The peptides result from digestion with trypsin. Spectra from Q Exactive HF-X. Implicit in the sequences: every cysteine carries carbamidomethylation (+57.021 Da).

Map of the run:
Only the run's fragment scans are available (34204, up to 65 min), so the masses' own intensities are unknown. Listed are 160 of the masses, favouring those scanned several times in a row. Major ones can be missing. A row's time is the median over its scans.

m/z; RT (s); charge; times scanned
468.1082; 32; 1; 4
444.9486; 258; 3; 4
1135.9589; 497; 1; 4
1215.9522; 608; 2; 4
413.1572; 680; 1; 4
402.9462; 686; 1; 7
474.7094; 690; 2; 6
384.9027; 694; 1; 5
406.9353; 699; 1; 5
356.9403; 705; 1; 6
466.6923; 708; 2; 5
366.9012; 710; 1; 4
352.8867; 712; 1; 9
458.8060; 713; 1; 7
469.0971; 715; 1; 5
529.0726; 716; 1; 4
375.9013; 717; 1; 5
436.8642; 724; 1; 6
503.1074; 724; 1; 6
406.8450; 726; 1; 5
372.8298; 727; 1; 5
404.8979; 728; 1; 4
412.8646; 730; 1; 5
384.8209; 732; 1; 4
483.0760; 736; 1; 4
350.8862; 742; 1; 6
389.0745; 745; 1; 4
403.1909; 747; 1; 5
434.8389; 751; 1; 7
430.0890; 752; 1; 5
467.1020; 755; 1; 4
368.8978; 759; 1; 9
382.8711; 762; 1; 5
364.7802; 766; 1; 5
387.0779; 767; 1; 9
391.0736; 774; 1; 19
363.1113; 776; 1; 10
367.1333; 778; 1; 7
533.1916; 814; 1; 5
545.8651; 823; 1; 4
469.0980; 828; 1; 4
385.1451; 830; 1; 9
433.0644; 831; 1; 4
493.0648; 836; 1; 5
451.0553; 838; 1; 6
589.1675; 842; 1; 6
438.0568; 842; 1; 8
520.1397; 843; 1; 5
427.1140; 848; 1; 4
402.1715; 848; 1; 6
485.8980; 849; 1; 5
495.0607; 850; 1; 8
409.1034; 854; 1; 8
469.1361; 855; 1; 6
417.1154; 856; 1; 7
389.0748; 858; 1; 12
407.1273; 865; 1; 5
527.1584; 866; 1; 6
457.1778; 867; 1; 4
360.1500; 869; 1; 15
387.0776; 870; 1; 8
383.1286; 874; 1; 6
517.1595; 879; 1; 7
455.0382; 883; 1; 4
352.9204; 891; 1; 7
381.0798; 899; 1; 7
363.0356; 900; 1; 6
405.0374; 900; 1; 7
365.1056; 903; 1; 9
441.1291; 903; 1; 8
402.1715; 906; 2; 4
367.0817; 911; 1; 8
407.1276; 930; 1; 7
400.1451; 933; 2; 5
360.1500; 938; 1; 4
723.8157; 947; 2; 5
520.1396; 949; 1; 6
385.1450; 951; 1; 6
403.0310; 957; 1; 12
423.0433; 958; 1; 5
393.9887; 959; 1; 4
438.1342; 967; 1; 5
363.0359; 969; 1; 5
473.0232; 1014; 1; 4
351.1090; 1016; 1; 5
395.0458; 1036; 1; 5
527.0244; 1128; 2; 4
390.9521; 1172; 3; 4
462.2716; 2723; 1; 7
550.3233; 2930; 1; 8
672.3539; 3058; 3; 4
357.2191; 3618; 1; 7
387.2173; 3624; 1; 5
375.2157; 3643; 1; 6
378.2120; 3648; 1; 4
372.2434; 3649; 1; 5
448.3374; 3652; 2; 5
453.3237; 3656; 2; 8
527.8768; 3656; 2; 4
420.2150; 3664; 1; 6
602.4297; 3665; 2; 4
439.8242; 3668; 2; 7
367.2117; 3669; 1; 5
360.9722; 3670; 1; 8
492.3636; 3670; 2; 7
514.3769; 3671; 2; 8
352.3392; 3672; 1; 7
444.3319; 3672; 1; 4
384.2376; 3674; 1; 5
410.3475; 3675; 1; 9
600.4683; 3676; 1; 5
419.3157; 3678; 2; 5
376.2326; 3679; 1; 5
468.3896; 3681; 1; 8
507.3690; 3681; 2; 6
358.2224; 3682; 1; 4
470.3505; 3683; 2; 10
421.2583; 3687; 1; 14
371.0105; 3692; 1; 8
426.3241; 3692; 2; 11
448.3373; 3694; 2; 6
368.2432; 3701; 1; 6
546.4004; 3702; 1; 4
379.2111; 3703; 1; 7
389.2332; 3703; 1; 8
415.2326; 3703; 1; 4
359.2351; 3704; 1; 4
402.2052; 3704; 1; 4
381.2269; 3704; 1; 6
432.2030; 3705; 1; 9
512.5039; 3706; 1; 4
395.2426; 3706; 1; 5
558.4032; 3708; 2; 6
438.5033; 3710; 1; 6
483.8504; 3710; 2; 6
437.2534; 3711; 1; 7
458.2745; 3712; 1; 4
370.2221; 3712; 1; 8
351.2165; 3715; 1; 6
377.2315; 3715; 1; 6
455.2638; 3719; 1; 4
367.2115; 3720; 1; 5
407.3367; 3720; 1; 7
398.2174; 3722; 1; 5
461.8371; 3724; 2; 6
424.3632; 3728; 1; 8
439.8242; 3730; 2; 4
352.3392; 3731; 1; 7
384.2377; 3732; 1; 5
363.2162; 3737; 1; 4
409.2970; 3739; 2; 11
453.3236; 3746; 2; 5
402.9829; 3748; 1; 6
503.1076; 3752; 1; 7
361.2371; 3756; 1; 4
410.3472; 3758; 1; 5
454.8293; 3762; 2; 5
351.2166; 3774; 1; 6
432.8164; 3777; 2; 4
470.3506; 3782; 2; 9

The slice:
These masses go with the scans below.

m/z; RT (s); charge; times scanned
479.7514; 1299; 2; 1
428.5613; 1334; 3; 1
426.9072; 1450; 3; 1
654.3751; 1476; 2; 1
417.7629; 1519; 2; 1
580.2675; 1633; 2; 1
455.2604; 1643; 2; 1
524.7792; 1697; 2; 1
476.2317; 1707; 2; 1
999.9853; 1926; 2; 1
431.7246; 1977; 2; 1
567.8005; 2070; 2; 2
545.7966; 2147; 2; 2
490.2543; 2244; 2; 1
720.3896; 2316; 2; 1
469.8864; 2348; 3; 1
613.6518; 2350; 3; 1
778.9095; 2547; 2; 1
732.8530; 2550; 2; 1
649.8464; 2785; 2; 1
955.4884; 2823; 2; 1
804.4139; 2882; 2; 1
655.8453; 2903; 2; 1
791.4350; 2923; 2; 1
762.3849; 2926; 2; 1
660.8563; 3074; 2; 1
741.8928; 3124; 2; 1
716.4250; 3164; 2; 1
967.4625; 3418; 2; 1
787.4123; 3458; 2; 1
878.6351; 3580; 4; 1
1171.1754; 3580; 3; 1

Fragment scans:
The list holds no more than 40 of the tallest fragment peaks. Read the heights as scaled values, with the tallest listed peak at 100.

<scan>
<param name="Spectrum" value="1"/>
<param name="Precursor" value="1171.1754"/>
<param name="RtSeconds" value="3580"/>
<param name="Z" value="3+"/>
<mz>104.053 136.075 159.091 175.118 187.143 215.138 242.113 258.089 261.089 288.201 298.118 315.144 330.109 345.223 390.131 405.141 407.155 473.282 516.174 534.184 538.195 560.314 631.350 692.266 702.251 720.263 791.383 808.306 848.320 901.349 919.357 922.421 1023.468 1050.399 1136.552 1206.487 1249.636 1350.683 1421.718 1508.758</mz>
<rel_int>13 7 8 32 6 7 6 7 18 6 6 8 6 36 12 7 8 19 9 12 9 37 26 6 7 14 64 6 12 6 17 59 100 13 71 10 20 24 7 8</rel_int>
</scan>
First choice: GSMEEWQAMGVMNYEMESATLLTMCASQGLR
Match confidence: 0.99
Assigned peaks: [(175.118, "y1"), (288.201, "y2"), (345.223, "y3"), (473.282, "y4"), (560.314, "y5"), (631.350, "y6"), (791.383, "y7"), (922.421, "y8"), (1023.468, "y9"), (1136.552, "y10"), (1249.636, "y11"), (1350.683, "y12"), (1421.718, "y13"), (1508.758, "y14"), (405.141, "b4"), (534.184, "b5"), (720.263, "b6"), (848.320, "b7"), (919.357, "b8"), (1050.399, "b9"), (1206.487, "b11"), (258.089, "b3-H2O"), (516.174, "b5-H2O"), (702.251, "b6-H2O"), (901.349, "b8-H2O"), (692.266, "a6"), (187.143, "internal TL-CO"), (215.138, "internal TL"), (261.089, "internal ME"), (315.144, "internal WQ"), (390.131, "internal MEE"), (407.155, "internal NYE"), (538.195, "internal MNYE"), (104.053, "imm(M)"), (136.075, "imm(Y)"), (159.091, "imm(W)")]

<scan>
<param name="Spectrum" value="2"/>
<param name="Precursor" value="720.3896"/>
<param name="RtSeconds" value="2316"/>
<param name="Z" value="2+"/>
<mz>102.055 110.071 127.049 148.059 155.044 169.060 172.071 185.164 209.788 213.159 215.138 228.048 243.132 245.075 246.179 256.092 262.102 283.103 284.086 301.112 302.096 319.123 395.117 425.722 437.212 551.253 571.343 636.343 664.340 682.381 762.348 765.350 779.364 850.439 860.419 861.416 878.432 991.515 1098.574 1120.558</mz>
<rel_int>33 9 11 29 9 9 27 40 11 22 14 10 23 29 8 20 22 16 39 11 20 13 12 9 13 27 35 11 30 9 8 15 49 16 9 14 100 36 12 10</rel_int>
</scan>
First choice: VLEN[Deamidated]GNIQPLDVK
Match confidence: 0.35
Other candidates: VLENGN[Deamidated]IQPLDVK [0.10]
Assigned peaks, taking the likeliest candidate: [(246.179, "y2"), (571.343, "y5"), (1098.574, "y10"), (213.159, "b2"), (682.381, "y6-NH3"), (185.164, "a2"), (102.055, "imm(E)")]

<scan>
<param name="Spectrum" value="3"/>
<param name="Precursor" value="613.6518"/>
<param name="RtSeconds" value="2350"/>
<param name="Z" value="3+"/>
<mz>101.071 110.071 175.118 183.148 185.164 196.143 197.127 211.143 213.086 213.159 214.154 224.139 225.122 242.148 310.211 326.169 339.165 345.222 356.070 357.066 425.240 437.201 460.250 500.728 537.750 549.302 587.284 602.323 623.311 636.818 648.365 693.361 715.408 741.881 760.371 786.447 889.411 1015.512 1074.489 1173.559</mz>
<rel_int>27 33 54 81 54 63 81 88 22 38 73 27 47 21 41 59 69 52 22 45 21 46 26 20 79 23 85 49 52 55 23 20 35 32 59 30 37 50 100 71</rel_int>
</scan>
First choice: QLDPLVVGQEHYDVAR
Match confidence: 0.99
Assigned peaks: [(175.118, "y1"), (345.222, "y3"), (460.250, "y4"), (623.311, "y5"), (760.371, "y6"), (889.411, "y7"), (1074.489, "y9"), (537.750, "y9²⁺"), (1173.559, "y10"), (587.284, "y10²⁺"), (636.818, "y11²⁺"), (693.361, "y12²⁺"), (741.881, "y13²⁺"), (242.148, "b2"), (500.728, "y8-NH3²⁺"), (224.139, "b2-H2O"), (225.122, "b2-NH3"), (339.165, "b3-H2O"), (437.201, "b4-NH3"), (549.302, "b5-H2O"), (648.365, "b6-H2O"), (101.071, "a1"), (214.154, "a2"), (183.148, "internal PL-CO"), (185.164, "internal LV-CO"), (211.143, "internal PL"), (213.086, "internal DP"), (213.159, "internal LV"), (310.211, "internal PLV"), (326.169, "internal LDP"), (425.240, "internal DPLV"), (110.071, "imm(H)")]

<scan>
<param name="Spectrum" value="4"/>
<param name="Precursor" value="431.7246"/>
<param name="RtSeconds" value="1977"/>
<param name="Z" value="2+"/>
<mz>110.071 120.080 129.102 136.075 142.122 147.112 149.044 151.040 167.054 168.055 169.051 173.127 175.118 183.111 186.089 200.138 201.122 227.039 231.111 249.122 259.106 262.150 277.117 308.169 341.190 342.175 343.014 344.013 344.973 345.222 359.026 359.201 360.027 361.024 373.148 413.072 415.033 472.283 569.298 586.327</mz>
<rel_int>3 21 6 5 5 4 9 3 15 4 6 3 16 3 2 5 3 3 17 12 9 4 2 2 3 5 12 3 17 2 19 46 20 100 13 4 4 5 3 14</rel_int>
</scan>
First choice: EFNIPSR
Match confidence: 0.99
Assigned peaks: [(175.118, "y1"), (262.150, "y2"), (359.201, "y3"), (472.283, "y4"), (586.327, "y5"), (277.117, "b2"), (341.190, "y3-H2O"), (342.175, "y3-NH3"), (569.298, "y5-NH3"), (259.106, "b2-H2O"), (373.148, "b3-H2O"), (249.122, "a2"), (120.080, "imm(F)")]

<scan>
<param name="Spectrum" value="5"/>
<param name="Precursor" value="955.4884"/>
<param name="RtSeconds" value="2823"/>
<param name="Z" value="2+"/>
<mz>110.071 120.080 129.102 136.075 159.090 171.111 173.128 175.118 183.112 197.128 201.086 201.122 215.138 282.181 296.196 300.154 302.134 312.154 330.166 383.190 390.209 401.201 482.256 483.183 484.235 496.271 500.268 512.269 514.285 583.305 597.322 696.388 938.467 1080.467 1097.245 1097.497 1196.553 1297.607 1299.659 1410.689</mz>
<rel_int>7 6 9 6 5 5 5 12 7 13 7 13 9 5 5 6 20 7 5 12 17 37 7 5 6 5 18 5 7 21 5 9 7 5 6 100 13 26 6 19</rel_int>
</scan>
First choice: VTEAVITVPAYFNDSQR
Match confidence: 0.99
Assigned peaks: [(175.118, "y1"), (390.209, "y3"), (1097.497, "y9"), (1196.553, "y10"), (1297.607, "y11"), (1410.689, "y12"), (201.122, "b2"), (330.166, "b3"), (401.201, "b4"), (500.268, "b5"), (1080.467, "y9-NH3"), (183.112, "b2-H2O"), (312.154, "b3-H2O"), (383.190, "b4-H2O"), (482.256, "b5-H2O"), (696.388, "b7-H2O"), (173.128, "a2"), (171.111, "internal AV"), (197.128, "internal VP"), (201.086, "internal EA"), (215.138, "internal IT"), (300.154, "internal EAV"), (302.134, "internal TEA"), (120.080, "imm(F)"), (136.075, "imm(Y)")]

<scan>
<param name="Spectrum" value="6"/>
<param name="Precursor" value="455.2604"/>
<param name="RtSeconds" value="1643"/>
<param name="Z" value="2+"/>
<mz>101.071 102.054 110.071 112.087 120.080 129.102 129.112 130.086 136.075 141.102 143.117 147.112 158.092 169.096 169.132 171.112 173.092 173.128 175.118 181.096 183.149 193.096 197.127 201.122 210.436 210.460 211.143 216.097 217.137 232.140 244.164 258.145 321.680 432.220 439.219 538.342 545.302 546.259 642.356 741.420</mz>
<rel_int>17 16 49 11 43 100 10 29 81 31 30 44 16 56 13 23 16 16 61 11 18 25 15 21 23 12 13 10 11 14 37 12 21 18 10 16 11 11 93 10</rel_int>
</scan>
First choice: APVPLAEGR
Match confidence: 0.99
Assigned peaks: [(175.118, "y1"), (232.140, "y2"), (432.220, "y4"), (545.302, "y5"), (642.356, "y6"), (321.680, "y6²⁺"), (741.420, "y7"), (169.096, "b2"), (158.092, "y1-NH3"), (141.102, "a2"), (102.054, "imm(E)"), (112.087, "imm(R-NH3)"), (129.112, "imm(R)")]

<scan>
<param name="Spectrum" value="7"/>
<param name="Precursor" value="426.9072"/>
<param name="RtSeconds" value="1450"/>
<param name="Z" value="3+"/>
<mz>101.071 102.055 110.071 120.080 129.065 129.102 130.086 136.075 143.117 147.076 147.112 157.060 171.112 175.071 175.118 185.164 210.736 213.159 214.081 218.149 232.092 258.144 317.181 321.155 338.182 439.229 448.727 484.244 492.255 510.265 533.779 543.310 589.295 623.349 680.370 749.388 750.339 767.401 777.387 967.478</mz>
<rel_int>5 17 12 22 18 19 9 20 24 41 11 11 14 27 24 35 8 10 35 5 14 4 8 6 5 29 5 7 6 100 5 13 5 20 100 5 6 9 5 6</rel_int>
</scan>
First choice: VIVATDHPEVAK
Match confidence: 0.99
Assigned peaks: [(147.112, "y1"), (218.149, "y2"), (543.310, "y5"), (680.370, "y6"), (448.727, "y8²⁺"), (967.478, "y9"), (484.244, "y9²⁺"), (533.779, "y10²⁺"), (213.159, "b2"), (129.102, "y1-H2O"), (130.086, "y1-NH3"), (777.387, "y7-H2O"), (185.164, "a2"), (102.055, "imm(E)"), (110.071, "imm(H)")]

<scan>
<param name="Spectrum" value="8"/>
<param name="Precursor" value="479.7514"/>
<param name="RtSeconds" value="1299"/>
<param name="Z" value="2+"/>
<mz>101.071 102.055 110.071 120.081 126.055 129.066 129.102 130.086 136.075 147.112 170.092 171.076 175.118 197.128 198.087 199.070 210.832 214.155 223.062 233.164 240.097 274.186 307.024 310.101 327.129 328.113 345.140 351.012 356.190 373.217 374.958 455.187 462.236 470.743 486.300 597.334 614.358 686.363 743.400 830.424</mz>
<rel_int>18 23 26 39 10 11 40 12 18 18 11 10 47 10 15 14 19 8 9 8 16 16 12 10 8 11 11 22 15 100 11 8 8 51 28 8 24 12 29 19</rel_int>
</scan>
First choice: QSEQLPTR
Match confidence: 0.99
Assigned peaks: [(175.118, "y1"), (373.217, "y3"), (486.300, "y4"), (614.358, "y5"), (743.400, "y6"), (830.424, "y7"), (345.140, "b3"), (356.190, "y3-NH3"), (597.334, "y5-NH3"), (198.087, "b2-H2O"), (199.070, "b2-NH3"), (327.129, "b3-H2O"), (328.113, "b3-NH3"), (455.187, "b4-H2O"), (101.071, "a1"), (470.743, "parent-H2O²⁺"), (102.055, "imm(E)")]

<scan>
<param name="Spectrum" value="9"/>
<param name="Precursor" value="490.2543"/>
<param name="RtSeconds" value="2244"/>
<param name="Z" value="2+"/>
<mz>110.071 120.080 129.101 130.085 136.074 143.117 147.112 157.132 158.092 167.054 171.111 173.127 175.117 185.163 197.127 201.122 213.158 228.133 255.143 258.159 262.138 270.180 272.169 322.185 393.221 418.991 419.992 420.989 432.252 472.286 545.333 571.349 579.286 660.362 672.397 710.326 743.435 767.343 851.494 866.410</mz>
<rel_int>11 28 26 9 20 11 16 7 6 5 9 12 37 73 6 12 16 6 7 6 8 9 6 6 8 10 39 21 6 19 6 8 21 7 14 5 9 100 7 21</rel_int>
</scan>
First choice: IVGMGEAFR
Match confidence: 0.99
Assigned peaks: [(175.117, "y1"), (322.185, "y2"), (393.221, "y3"), (579.286, "y5"), (710.326, "y6"), (767.343, "y7"), (866.410, "y8"), (213.158, "b2"), (270.180, "b3"), (158.092, "y1-NH3"), (185.163, "a2"), (120.080, "imm(F)")]

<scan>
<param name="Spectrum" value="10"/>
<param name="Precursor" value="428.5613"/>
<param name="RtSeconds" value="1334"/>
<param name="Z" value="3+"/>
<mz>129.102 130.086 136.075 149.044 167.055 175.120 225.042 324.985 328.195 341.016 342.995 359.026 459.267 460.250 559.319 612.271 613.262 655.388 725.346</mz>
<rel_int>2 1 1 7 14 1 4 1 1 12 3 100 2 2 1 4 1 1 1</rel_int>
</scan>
First choice: RPDAGDIVGQQK
Match confidence: 0.90
Assigned peaks: [(460.250, "y4"), (559.319, "y5"), (612.271, "b6"), (725.346, "b7"), (129.102, "y1-H2O"), (130.086, "y1-NH3"), (655.388, "y6-NH3"), (328.195, "y6-NH3²⁺")]

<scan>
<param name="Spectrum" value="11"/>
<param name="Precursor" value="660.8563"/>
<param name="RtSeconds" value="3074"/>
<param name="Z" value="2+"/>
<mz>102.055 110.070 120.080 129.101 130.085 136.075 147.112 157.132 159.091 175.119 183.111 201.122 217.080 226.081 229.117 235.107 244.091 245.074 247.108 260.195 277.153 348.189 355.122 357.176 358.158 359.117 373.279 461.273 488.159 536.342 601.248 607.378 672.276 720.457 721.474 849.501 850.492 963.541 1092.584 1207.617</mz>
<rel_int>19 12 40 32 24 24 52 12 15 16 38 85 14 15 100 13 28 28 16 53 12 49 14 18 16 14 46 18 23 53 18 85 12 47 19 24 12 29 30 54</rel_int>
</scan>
First choice: IDENEIAYLLK
Match confidence: 0.99
Assigned peaks: [(147.112, "y1"), (260.195, "y2"), (373.279, "y3"), (536.342, "y4"), (607.378, "y5"), (720.457, "y6"), (849.501, "y7"), (963.541, "y8"), (1092.584, "y9"), (1207.617, "y10"), (229.117, "b2"), (358.158, "b3"), (601.248, "b5"), (129.101, "y1-H2O"), (130.085, "y1-NH3"), (201.122, "a2"), (217.080, "internal DE-CO"), (226.081, "internal EN-H2O"), (235.107, "internal AY"), (244.091, "internal EN"), (245.074, "internal DE"), (277.153, "internal YL"), (348.189, "internal IAY"), (357.176, "internal NEI"), (359.117, "internal DEN"), (461.273, "internal IAYL"), (488.159, "internal DENE"), (102.055, "imm(E)"), (136.075, "imm(Y)")]

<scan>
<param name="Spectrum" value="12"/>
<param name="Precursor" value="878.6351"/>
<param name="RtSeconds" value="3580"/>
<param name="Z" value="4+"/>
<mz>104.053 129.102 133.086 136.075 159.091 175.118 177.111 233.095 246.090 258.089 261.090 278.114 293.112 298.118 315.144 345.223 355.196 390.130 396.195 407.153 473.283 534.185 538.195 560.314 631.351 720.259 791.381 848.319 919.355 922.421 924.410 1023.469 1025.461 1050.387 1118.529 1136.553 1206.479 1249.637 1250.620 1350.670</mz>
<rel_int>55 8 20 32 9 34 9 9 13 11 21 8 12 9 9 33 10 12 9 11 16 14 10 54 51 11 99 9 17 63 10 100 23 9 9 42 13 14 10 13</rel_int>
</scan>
The same neutral mass as scan 1, at another charge and at about the same time. The peaks in common include that scan's y4, y5, y6, y7, y8, y9, y10 and y11.
First choice: GSMEEWQAMGVMNYEMESATLLTMCASQGLR
Match confidence: 0.99
Assigned peaks: [(175.118, "y1"), (345.223, "y3"), (473.283, "y4"), (560.314, "y5"), (631.351, "y6"), (791.381, "y7"), (396.195, "y7²⁺"), (922.421, "y8"), (1023.469, "y9"), (1136.553, "y10"), (1249.637, "y11"), (534.185, "b5"), (720.259, "b6"), (848.319, "b7"), (919.355, "b8"), (1206.479, "b11"), (258.089, "b3-H2O"), (233.095, "internal TM"), (246.090, "internal MN"), (261.090, "internal ME"), (278.114, "internal NY"), (293.112, "internal YE"), (315.144, "internal WQ"), (390.130, "internal MEE"), (407.153, "internal NYE"), (538.195, "internal MNYE"), (104.053, "imm(M)"), (136.075, "imm(Y)"), (159.091, "imm(W)")]

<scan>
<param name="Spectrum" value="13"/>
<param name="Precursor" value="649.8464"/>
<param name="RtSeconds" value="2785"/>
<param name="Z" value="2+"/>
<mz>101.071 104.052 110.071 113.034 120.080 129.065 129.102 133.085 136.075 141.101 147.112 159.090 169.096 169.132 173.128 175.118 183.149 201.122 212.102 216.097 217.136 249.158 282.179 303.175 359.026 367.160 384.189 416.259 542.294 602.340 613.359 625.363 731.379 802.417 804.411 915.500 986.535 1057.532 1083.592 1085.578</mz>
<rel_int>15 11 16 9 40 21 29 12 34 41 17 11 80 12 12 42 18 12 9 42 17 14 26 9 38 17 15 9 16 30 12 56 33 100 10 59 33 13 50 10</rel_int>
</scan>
First choice: TNPAIAEWLQR
Match confidence: 0.99
Assigned peaks: [(175.118, "y1"), (303.175, "y2"), (416.259, "y3"), (602.340, "y4"), (731.379, "y5"), (802.417, "y6"), (915.500, "y7"), (986.535, "y8"), (1083.592, "y9"), (542.294, "y9²⁺"), (216.097, "b2"), (384.189, "b4"), (367.160, "b4-NH3"), (141.101, "internal PA-CO"), (169.096, "internal PA"), (212.102, "internal NP"), (282.179, "internal PAI"), (101.071, "imm(Q)"), (159.090, "imm(W)")]

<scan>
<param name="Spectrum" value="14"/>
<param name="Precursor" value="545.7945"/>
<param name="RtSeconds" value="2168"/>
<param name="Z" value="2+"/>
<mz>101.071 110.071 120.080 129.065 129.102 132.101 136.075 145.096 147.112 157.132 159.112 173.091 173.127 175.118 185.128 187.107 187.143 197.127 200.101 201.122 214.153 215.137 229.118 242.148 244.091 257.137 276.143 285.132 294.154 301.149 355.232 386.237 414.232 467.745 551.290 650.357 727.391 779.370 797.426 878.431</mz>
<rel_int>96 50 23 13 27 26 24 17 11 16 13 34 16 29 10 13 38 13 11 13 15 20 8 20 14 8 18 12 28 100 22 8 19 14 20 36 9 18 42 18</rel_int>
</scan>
First choice: GVHFVFATGR
Match confidence: 0.99
Assigned peaks: [(175.118, "y1"), (551.290, "y5"), (650.357, "y6"), (797.426, "y7"), (467.745, "y8²⁺"), (294.154, "b3"), (276.143, "b3-H2O"), (129.102, "a2"), (110.071, "imm(H)"), (120.080, "imm(F)")]

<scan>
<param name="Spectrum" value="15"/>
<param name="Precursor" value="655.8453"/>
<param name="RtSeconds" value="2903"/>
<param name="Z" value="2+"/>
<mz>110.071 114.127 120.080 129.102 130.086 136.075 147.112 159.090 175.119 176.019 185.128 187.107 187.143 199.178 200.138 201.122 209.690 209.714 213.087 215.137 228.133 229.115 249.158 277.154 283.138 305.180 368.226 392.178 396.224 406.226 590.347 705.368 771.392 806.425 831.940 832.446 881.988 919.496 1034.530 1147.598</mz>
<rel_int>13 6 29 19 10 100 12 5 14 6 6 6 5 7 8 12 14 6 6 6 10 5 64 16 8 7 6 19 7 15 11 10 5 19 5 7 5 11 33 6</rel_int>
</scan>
First choice: YLDLTDALTGTK
Match confidence: 0.99
Assigned peaks: [(147.112, "y1"), (305.180, "y3"), (406.226, "y4"), (590.347, "y6"), (705.368, "y7"), (806.425, "y8"), (919.496, "y9"), (1034.530, "y10"), (1147.598, "y11"), (277.154, "b2"), (392.178, "b3"), (129.102, "y1-H2O"), (130.086, "y1-NH3"), (249.158, "a2"), (185.128, "internal AL"), (187.143, "internal LT-CO"), (201.122, "internal LD-CO"), (215.137, "internal LT"), (229.115, "internal LD"), (136.075, "imm(Y)")]

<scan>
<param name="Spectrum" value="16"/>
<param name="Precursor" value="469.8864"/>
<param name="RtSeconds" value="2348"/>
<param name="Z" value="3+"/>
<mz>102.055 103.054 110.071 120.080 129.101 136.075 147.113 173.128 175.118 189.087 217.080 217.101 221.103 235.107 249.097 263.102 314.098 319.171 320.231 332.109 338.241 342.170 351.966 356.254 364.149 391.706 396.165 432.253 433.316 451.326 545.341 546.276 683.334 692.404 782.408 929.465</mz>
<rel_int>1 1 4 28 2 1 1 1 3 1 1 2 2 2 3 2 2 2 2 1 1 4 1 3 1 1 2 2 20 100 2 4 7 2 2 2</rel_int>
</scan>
First choice: FDSEFVHNAWR
Match confidence: 0.95
Assigned peaks: [(175.118, "y1"), (546.276, "y4"), (683.334, "y5"), (342.170, "y5²⁺"), (782.408, "y6"), (391.706, "y6²⁺"), (929.465, "y7"), (263.102, "b2"), (235.107, "a2"), (314.098, "internal DSE-H2O"), (332.109, "internal DSE"), (364.149, "internal SEF"), (102.055, "imm(E)"), (110.071, "imm(H)"), (120.080, "imm(F)")]

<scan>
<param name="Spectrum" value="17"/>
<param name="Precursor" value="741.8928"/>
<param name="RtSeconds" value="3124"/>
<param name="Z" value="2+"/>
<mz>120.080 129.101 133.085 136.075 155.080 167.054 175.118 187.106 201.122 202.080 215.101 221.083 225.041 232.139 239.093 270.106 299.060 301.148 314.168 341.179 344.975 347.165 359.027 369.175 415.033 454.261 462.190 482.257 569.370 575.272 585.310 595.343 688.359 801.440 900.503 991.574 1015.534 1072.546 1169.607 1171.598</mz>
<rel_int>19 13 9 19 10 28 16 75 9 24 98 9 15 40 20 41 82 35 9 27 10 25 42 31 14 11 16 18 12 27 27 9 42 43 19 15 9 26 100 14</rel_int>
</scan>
First choice: DVVPGDVLLLDDGR
Match confidence: 0.99
Assigned peaks: [(175.118, "y1"), (232.139, "y2"), (347.165, "y3"), (462.190, "y4"), (575.272, "y5"), (688.359, "y6"), (801.440, "y7"), (900.503, "y8"), (1015.534, "y9"), (1072.546, "y10"), (1169.607, "y11"), (585.310, "y11²⁺"), (215.101, "b2"), (314.168, "b3"), (187.106, "a2"), (155.080, "internal PG"), (270.106, "internal PGD"), (369.175, "internal VPGD"), (482.257, "internal PGDVL"), (595.343, "internal PGDVLL")]

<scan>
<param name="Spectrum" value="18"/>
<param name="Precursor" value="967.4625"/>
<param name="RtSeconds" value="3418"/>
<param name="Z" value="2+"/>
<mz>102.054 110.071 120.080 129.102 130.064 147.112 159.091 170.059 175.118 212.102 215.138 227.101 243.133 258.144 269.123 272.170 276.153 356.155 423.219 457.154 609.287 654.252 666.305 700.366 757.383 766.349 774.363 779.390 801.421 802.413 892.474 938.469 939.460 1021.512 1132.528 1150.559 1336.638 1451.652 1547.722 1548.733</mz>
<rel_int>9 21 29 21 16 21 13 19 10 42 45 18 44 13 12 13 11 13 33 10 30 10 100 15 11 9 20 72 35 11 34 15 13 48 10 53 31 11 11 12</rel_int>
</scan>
First choice: IESGPNWEEILGGEFEK
Match confidence: 0.99
Assigned peaks: [(147.112, "y1"), (276.153, "y2"), (423.219, "y3"), (609.287, "y5"), (666.305, "y6"), (779.390, "y7"), (892.474, "y8"), (1021.512, "y9"), (1150.559, "y10"), (1336.638, "y11"), (1547.722, "y13"), (774.363, "y13²⁺"), (243.133, "b2"), (129.102, "y1-H2O"), (258.144, "y2-H2O"), (766.349, "b7-H2O"), (215.138, "a2"), (212.102, "internal PN"), (269.123, "internal GPN"), (356.155, "internal SGPN"), (102.054, "imm(E)"), (120.080, "imm(F)"), (159.091, "imm(W)"), (1548.733, "y13 M+1")]

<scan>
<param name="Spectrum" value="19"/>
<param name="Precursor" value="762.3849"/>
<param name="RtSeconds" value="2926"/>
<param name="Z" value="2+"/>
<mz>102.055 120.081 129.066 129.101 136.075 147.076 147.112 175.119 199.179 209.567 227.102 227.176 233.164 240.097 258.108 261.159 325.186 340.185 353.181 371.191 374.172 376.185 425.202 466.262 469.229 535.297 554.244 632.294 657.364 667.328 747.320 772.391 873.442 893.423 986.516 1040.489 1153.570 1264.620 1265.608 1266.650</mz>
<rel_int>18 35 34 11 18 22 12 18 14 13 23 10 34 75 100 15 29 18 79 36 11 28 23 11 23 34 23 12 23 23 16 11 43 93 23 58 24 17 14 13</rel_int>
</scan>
First choice: unidentified

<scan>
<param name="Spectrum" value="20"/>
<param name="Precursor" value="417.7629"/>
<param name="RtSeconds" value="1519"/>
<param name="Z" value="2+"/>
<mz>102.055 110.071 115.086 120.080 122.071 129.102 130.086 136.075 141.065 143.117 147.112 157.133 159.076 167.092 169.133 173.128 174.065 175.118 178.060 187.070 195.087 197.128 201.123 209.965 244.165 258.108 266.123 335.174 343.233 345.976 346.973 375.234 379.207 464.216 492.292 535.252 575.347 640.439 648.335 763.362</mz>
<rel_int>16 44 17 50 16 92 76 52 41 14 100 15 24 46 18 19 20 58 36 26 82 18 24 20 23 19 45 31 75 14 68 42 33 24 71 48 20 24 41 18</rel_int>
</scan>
First choice: GHALLPVK
Match confidence: 0.98
Assigned peaks: [(147.112, "y1"), (343.233, "y3"), (640.439, "y6"), (195.087, "b2"), (266.123, "b3"), (379.207, "b4"), (492.292, "b5"), (129.102, "y1-H2O"), (130.086, "y1-NH3"), (167.092, "a2"), (110.071, "imm(H)")]

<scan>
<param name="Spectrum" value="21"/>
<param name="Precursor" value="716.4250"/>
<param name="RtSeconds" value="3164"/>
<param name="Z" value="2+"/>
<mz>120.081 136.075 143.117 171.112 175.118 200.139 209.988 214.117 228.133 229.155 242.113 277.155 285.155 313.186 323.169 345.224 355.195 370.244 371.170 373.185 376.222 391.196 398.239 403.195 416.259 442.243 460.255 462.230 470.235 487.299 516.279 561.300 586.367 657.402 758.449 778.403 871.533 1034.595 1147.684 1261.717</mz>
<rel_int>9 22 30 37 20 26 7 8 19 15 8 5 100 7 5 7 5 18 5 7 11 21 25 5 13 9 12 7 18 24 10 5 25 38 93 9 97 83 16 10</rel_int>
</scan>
First choice: AVNLYLTAVAAAVR
Match confidence: 0.90
Assigned peaks: [(175.118, "y1"), (345.224, "y3"), (416.259, "y4"), (487.299, "y5"), (586.367, "y6"), (657.402, "y7"), (758.449, "y8"), (871.533, "y9"), (1034.595, "y10"), (1147.684, "y11"), (1261.717, "y12"), (171.112, "b2"), (285.155, "b3"), (398.239, "b4"), (561.300, "b5"), (143.117, "a2"), (370.244, "a4"), (200.139, "internal NL-CO"), (214.117, "internal VN"), (228.133, "internal NL"), (277.155, "internal LY"), (313.186, "internal AVAA"), (391.196, "internal NLY"), (136.075, "imm(Y)")]

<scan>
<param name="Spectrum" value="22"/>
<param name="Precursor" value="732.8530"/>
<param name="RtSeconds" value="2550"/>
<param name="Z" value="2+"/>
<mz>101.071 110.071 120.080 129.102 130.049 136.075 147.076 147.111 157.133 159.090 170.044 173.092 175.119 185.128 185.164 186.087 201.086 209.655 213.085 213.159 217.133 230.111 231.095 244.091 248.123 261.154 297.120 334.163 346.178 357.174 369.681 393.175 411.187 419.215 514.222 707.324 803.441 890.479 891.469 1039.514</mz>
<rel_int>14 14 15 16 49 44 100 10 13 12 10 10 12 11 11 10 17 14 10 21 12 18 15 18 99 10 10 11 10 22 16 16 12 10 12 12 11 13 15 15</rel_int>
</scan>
First choice: AEGQQALDQLYTQ
Match confidence: 0.85
Assigned peaks: [(147.076, "y1"), (248.123, "y2"), (411.187, "y3"), (201.086, "b2"), (514.222, "b5"), (130.049, "y1-NH3"), (231.095, "y2-NH3"), (393.175, "y3-H2O"), (173.092, "a2"), (230.111, "a3"), (157.133, "internal AL-CO"), (185.128, "internal AL"), (186.087, "internal GQ"), (244.091, "internal DQ"), (357.174, "internal LDQ"), (101.071, "imm(Q)"), (136.075, "imm(Y)")]

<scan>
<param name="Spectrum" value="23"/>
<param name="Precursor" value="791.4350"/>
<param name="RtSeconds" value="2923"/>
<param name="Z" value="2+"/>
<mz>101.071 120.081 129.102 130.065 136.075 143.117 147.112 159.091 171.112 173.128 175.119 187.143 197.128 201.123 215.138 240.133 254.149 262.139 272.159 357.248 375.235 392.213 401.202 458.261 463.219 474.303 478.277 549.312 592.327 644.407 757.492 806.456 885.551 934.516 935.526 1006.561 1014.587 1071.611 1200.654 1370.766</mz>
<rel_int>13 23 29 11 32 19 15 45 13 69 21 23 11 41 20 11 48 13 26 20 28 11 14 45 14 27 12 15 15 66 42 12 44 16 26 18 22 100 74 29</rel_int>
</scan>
First choice: TVFDLAAGVHLPVDK
Match confidence: 0.99
Assigned peaks: [(147.112, "y1"), (262.139, "y2"), (458.261, "y4"), (935.526, "y9"), (1006.561, "y10"), (201.123, "b2"), (463.219, "b4"), (129.102, "y1-H2O"), (173.128, "a2"), (120.081, "imm(F)")]

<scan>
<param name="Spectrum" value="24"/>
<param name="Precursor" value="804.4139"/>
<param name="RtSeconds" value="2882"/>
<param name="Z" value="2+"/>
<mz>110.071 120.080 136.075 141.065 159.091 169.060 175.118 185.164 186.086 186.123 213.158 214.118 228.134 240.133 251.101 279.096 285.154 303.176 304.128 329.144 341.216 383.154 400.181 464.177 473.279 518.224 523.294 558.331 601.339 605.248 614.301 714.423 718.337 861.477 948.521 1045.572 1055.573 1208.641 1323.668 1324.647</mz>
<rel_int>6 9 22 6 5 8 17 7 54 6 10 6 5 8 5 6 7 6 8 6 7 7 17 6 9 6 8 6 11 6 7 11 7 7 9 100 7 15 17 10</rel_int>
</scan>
First choice: ANVDYPSFLQAVQR
Match confidence: 0.99
Assigned peaks: [(175.118, "y1"), (303.176, "y2"), (473.279, "y4"), (601.339, "y5"), (714.423, "y6"), (948.521, "y8"), (1045.572, "y9"), (523.294, "y9²⁺"), (1208.641, "y10"), (1323.668, "y11"), (186.086, "b2"), (285.154, "b3"), (400.181, "b4"), (169.060, "b2-NH3"), (383.154, "b4-NH3"), (186.123, "internal NV-CO"), (214.118, "internal NV"), (228.134, "internal VQ"), (251.101, "internal DY-CO"), (279.096, "internal DY"), (329.144, "internal NVD"), (120.080, "imm(F)"), (136.075, "imm(Y)")]

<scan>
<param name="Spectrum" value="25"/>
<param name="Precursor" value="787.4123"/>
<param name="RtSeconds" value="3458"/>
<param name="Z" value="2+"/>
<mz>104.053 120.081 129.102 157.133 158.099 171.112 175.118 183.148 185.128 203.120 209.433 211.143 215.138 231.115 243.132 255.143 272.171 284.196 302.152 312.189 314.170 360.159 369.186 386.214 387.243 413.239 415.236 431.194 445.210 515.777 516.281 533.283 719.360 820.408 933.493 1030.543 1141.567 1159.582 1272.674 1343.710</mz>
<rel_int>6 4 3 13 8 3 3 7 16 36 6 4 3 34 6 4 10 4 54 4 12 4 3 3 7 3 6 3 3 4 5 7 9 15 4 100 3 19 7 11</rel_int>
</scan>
First choice: MVALEPITWFNPR
Match confidence: 0.99
Assigned peaks: [(175.118, "y1"), (272.171, "y2"), (386.214, "y3"), (533.283, "y4"), (719.360, "y5"), (820.408, "y6"), (933.493, "y7"), (1030.543, "y8"), (515.777, "y8²⁺"), (1159.582, "y9"), (1272.674, "y10"), (1343.710, "y11"), (231.115, "b2"), (302.152, "b3"), (415.236, "b4"), (255.143, "y2-NH3"), (369.186, "y3-NH3"), (1141.567, "y9-H2O"), (203.120, "a2"), (387.243, "a4"), (157.133, "internal AL-CO"), (171.112, "internal VA"), (183.148, "internal PI-CO"), (185.128, "internal AL"), (211.143, "internal PI"), (215.138, "internal IT"), (243.132, "internal LE"), (284.196, "internal VAL"), (312.189, "internal PIT"), (314.170, "internal ALE"), (413.239, "internal VALE"), (104.053, "imm(M)"), (120.081, "imm(F)"), (516.281, "y8²⁺ M+1")]

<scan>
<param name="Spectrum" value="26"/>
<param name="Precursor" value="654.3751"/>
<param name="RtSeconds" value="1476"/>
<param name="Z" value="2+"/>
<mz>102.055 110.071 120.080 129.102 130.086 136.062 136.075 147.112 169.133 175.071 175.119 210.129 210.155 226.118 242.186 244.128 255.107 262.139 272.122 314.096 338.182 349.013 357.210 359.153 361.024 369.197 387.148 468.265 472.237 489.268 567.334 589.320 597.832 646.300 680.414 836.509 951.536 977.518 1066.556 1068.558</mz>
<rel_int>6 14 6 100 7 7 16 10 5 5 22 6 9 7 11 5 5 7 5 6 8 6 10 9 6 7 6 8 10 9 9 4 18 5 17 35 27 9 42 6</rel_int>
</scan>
First choice: IKDN[Deamidated]GVIVVGHR
Match confidence: 0.99
Assigned peaks: [(175.119, "y1"), (369.197, "y3"), (468.265, "y4"), (567.334, "y5"), (680.414, "y6"), (836.509, "y8"), (951.536, "y9"), (1066.556, "y10"), (597.832, "y11²⁺"), (242.186, "b2"), (357.210, "b3"), (472.237, "b4"), (589.320, "y11-NH3²⁺"), (244.128, "internal KD"), (272.122, "internal N[Deamidated]GV"), (359.153, "internal KDN[Deamidated]"), (387.148, "internal DN[Deamidated]GV"), (110.071, "imm(H)")]

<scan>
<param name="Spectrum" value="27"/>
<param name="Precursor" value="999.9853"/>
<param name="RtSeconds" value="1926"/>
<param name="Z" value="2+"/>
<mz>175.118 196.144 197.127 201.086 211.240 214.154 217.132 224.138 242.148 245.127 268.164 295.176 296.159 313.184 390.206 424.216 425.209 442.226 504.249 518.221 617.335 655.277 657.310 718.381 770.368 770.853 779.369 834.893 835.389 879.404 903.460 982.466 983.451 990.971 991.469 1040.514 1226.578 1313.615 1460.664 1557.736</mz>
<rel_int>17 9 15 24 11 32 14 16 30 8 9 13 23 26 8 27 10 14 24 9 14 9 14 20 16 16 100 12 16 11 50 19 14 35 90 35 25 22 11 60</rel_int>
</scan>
First choice: QLAEPFSGEHGQTLNTNR
Match confidence: 0.99
Assigned peaks: [(175.118, "y1"), (390.206, "y3"), (504.249, "y4"), (617.335, "y5"), (718.381, "y6"), (903.460, "y8"), (1040.514, "y9"), (1226.578, "y11"), (1313.615, "y12"), (657.310, "y12²⁺"), (1460.664, "y13"), (1557.736, "y14"), (779.369, "y14²⁺"), (879.404, "y16²⁺"), (242.148, "b2"), (313.184, "b3"), (442.226, "b4"), (770.368, "y14-H2O²⁺"), (770.853, "y14-NH3²⁺"), (834.893, "y15-H2O²⁺"), (224.138, "b2-H2O"), (295.176, "b3-H2O"), (296.159, "b3-NH3"), (424.216, "b4-H2O"), (214.154, "a2"), (990.971, "parent-H2O²⁺"), (991.469, "parent-NH3²⁺"), (201.086, "internal AE"), (217.132, "internal PF-CO"), (245.127, "internal PF"), (518.221, "internal PFSGE"), (655.277, "internal PFSGEH"), (835.389, "y15-H2O²⁺ M+1")]

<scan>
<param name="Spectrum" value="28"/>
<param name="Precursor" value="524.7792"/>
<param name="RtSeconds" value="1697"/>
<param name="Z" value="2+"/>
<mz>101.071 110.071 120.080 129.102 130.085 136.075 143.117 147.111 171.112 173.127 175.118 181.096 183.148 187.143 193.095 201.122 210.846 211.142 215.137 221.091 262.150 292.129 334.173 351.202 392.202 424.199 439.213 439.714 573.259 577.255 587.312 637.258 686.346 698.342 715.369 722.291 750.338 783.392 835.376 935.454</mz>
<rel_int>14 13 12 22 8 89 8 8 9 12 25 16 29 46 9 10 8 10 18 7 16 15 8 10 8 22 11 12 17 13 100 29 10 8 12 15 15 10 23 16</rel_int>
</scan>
First choice: LGYQPEVSR
Match confidence: 0.90
Assigned peaks: [(175.118, "y1"), (262.150, "y2"), (587.312, "y5"), (715.369, "y6"), (935.454, "y8"), (171.112, "b2"), (334.173, "b3"), (698.342, "y6-NH3"), (143.117, "a2"), (193.095, "internal GY-CO"), (221.091, "internal GY"), (292.129, "internal YQ"), (101.071, "imm(Q)"), (136.075, "imm(Y)")]

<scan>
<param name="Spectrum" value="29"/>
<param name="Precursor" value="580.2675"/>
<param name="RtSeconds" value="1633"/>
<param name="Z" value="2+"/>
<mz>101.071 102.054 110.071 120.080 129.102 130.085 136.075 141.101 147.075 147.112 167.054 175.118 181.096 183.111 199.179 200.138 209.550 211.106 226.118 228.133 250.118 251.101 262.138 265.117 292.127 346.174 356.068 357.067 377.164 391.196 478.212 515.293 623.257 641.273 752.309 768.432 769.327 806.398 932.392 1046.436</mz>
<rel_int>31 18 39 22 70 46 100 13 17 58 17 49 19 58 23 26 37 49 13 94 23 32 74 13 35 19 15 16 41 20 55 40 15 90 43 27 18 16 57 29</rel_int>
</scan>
First choice: LNYQYTDDK
Match confidence: 0.99
Assigned peaks: [(147.112, "y1"), (262.138, "y2"), (377.164, "y3"), (478.212, "y4"), (641.273, "y5"), (769.327, "y6"), (932.392, "y7"), (1046.436, "y8"), (228.133, "b2"), (391.196, "b3"), (129.102, "y1-H2O"), (130.085, "y1-NH3"), (623.257, "y5-H2O"), (752.309, "y6-NH3"), (211.106, "b2-NH3"), (200.138, "a2"), (265.117, "internal YT"), (292.127, "internal YQ"), (101.071, "imm(Q)"), (136.075, "imm(Y)")]

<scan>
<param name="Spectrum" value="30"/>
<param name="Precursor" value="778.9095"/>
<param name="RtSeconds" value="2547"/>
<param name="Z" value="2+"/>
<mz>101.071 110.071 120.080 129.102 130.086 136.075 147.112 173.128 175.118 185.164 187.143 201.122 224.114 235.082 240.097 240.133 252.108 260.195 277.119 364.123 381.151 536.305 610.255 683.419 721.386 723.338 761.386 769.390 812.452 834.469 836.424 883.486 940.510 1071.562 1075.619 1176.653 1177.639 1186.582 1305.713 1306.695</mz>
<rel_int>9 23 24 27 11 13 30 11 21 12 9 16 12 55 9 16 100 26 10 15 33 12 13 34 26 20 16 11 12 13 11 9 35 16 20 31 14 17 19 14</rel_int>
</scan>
First choice: NHETGALIANFELK
Match confidence: 0.99
Assigned peaks: [(147.112, "y1"), (260.195, "y2"), (536.305, "y4"), (721.386, "y6"), (834.469, "y7"), (1075.619, "y10"), (1176.653, "y11"), (1305.713, "y12"), (252.108, "b2"), (381.151, "b3"), (610.255, "b6"), (723.338, "b7"), (836.424, "b8"), (129.102, "y1-H2O"), (130.086, "y1-NH3"), (235.082, "b2-NH3"), (364.123, "b3-NH3"), (224.114, "a2"), (277.119, "internal FE"), (110.071, "imm(H)"), (120.080, "imm(F)")]

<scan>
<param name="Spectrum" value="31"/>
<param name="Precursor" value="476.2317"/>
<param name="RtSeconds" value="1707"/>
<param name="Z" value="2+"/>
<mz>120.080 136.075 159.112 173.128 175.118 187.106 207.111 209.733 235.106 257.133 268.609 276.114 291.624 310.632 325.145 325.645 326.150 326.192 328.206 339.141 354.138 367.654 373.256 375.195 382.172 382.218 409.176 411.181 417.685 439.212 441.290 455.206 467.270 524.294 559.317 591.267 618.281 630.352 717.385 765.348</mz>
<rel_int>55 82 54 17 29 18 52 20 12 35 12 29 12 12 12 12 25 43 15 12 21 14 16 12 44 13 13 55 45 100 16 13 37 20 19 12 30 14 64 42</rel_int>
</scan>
First choice: SVFGADAER
Match confidence: 0.98
Assigned peaks: [(175.118, "y1"), (375.195, "y3"), (618.281, "y6"), (765.348, "y7"), (187.106, "b2"), (159.112, "a2"), (120.080, "imm(F)")]

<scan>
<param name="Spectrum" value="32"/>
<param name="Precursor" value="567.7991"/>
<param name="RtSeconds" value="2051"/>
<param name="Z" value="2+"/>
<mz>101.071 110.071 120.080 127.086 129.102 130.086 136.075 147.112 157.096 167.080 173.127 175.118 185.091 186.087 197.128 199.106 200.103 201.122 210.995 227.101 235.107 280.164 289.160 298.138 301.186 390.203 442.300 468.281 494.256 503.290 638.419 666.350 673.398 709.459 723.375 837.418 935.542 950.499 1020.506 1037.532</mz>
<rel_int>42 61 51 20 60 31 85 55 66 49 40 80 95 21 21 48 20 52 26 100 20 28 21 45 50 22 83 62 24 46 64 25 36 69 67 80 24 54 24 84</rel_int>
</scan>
First choice: PSLNGYITNR
Match confidence: 0.99
Assigned peaks: [(175.118, "y1"), (289.160, "y2"), (390.203, "y3"), (503.290, "y4"), (666.350, "y5"), (723.375, "y6"), (837.418, "y7"), (950.499, "y8"), (1037.532, "y9"), (185.091, "b2"), (1020.506, "y9-NH3"), (167.080, "b2-H2O"), (280.164, "b3-H2O"), (157.096, "a2"), (173.127, "internal SL-CO"), (201.122, "internal SL"), (136.075, "imm(Y)")]

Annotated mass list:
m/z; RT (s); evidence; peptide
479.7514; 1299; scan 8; QSEQLPTR
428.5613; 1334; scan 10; RPDAGDIVGQQK
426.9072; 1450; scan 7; VIVATDHPEVAK
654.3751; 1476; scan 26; IKDN[Deamidated]GVIVVGHR
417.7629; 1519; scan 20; GHALLPVK
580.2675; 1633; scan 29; LNYQYTDDK
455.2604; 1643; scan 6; APVPLAEGR
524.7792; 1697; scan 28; LGYQPEVSR
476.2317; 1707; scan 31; SVFGADAER
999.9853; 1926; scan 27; QLAEPFSGEHGQTLNTNR
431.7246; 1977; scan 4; EFNIPSR
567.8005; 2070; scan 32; PSLNGYITNR
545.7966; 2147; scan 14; GVHFVFATGR
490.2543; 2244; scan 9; IVGMGEAFR
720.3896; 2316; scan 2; VLEN[Deamidated]GNIQPLDVK (only a guess)
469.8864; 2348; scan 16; FDSEFVHNAWR
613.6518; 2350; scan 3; QLDPLVVGQEHYDVAR
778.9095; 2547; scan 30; NHETGALIANFELK
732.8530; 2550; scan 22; AEGQQALDQLYTQ
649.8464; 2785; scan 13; TNPAIAEWLQR
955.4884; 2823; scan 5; VTEAVITVPAYFNDSQR
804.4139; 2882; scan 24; ANVDYPSFLQAVQR
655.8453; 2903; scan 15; YLDLTDALTGTK
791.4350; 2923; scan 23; TVFDLAAGVHLPVDK
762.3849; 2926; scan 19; unknown
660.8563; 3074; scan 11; IDENEIAYLLK
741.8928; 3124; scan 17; DVVPGDVLLLDDGR
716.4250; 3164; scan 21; AVNLYLTAVAAAVR
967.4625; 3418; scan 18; IESGPNWEEILGGEFEK
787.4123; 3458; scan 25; MVALEPITWFNPR
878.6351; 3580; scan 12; GSMEEWQAMGVMNYEMESATLLTMCASQGLR
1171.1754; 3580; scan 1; GSMEEWQAMGVMNYEMESATLLTMCASQGLR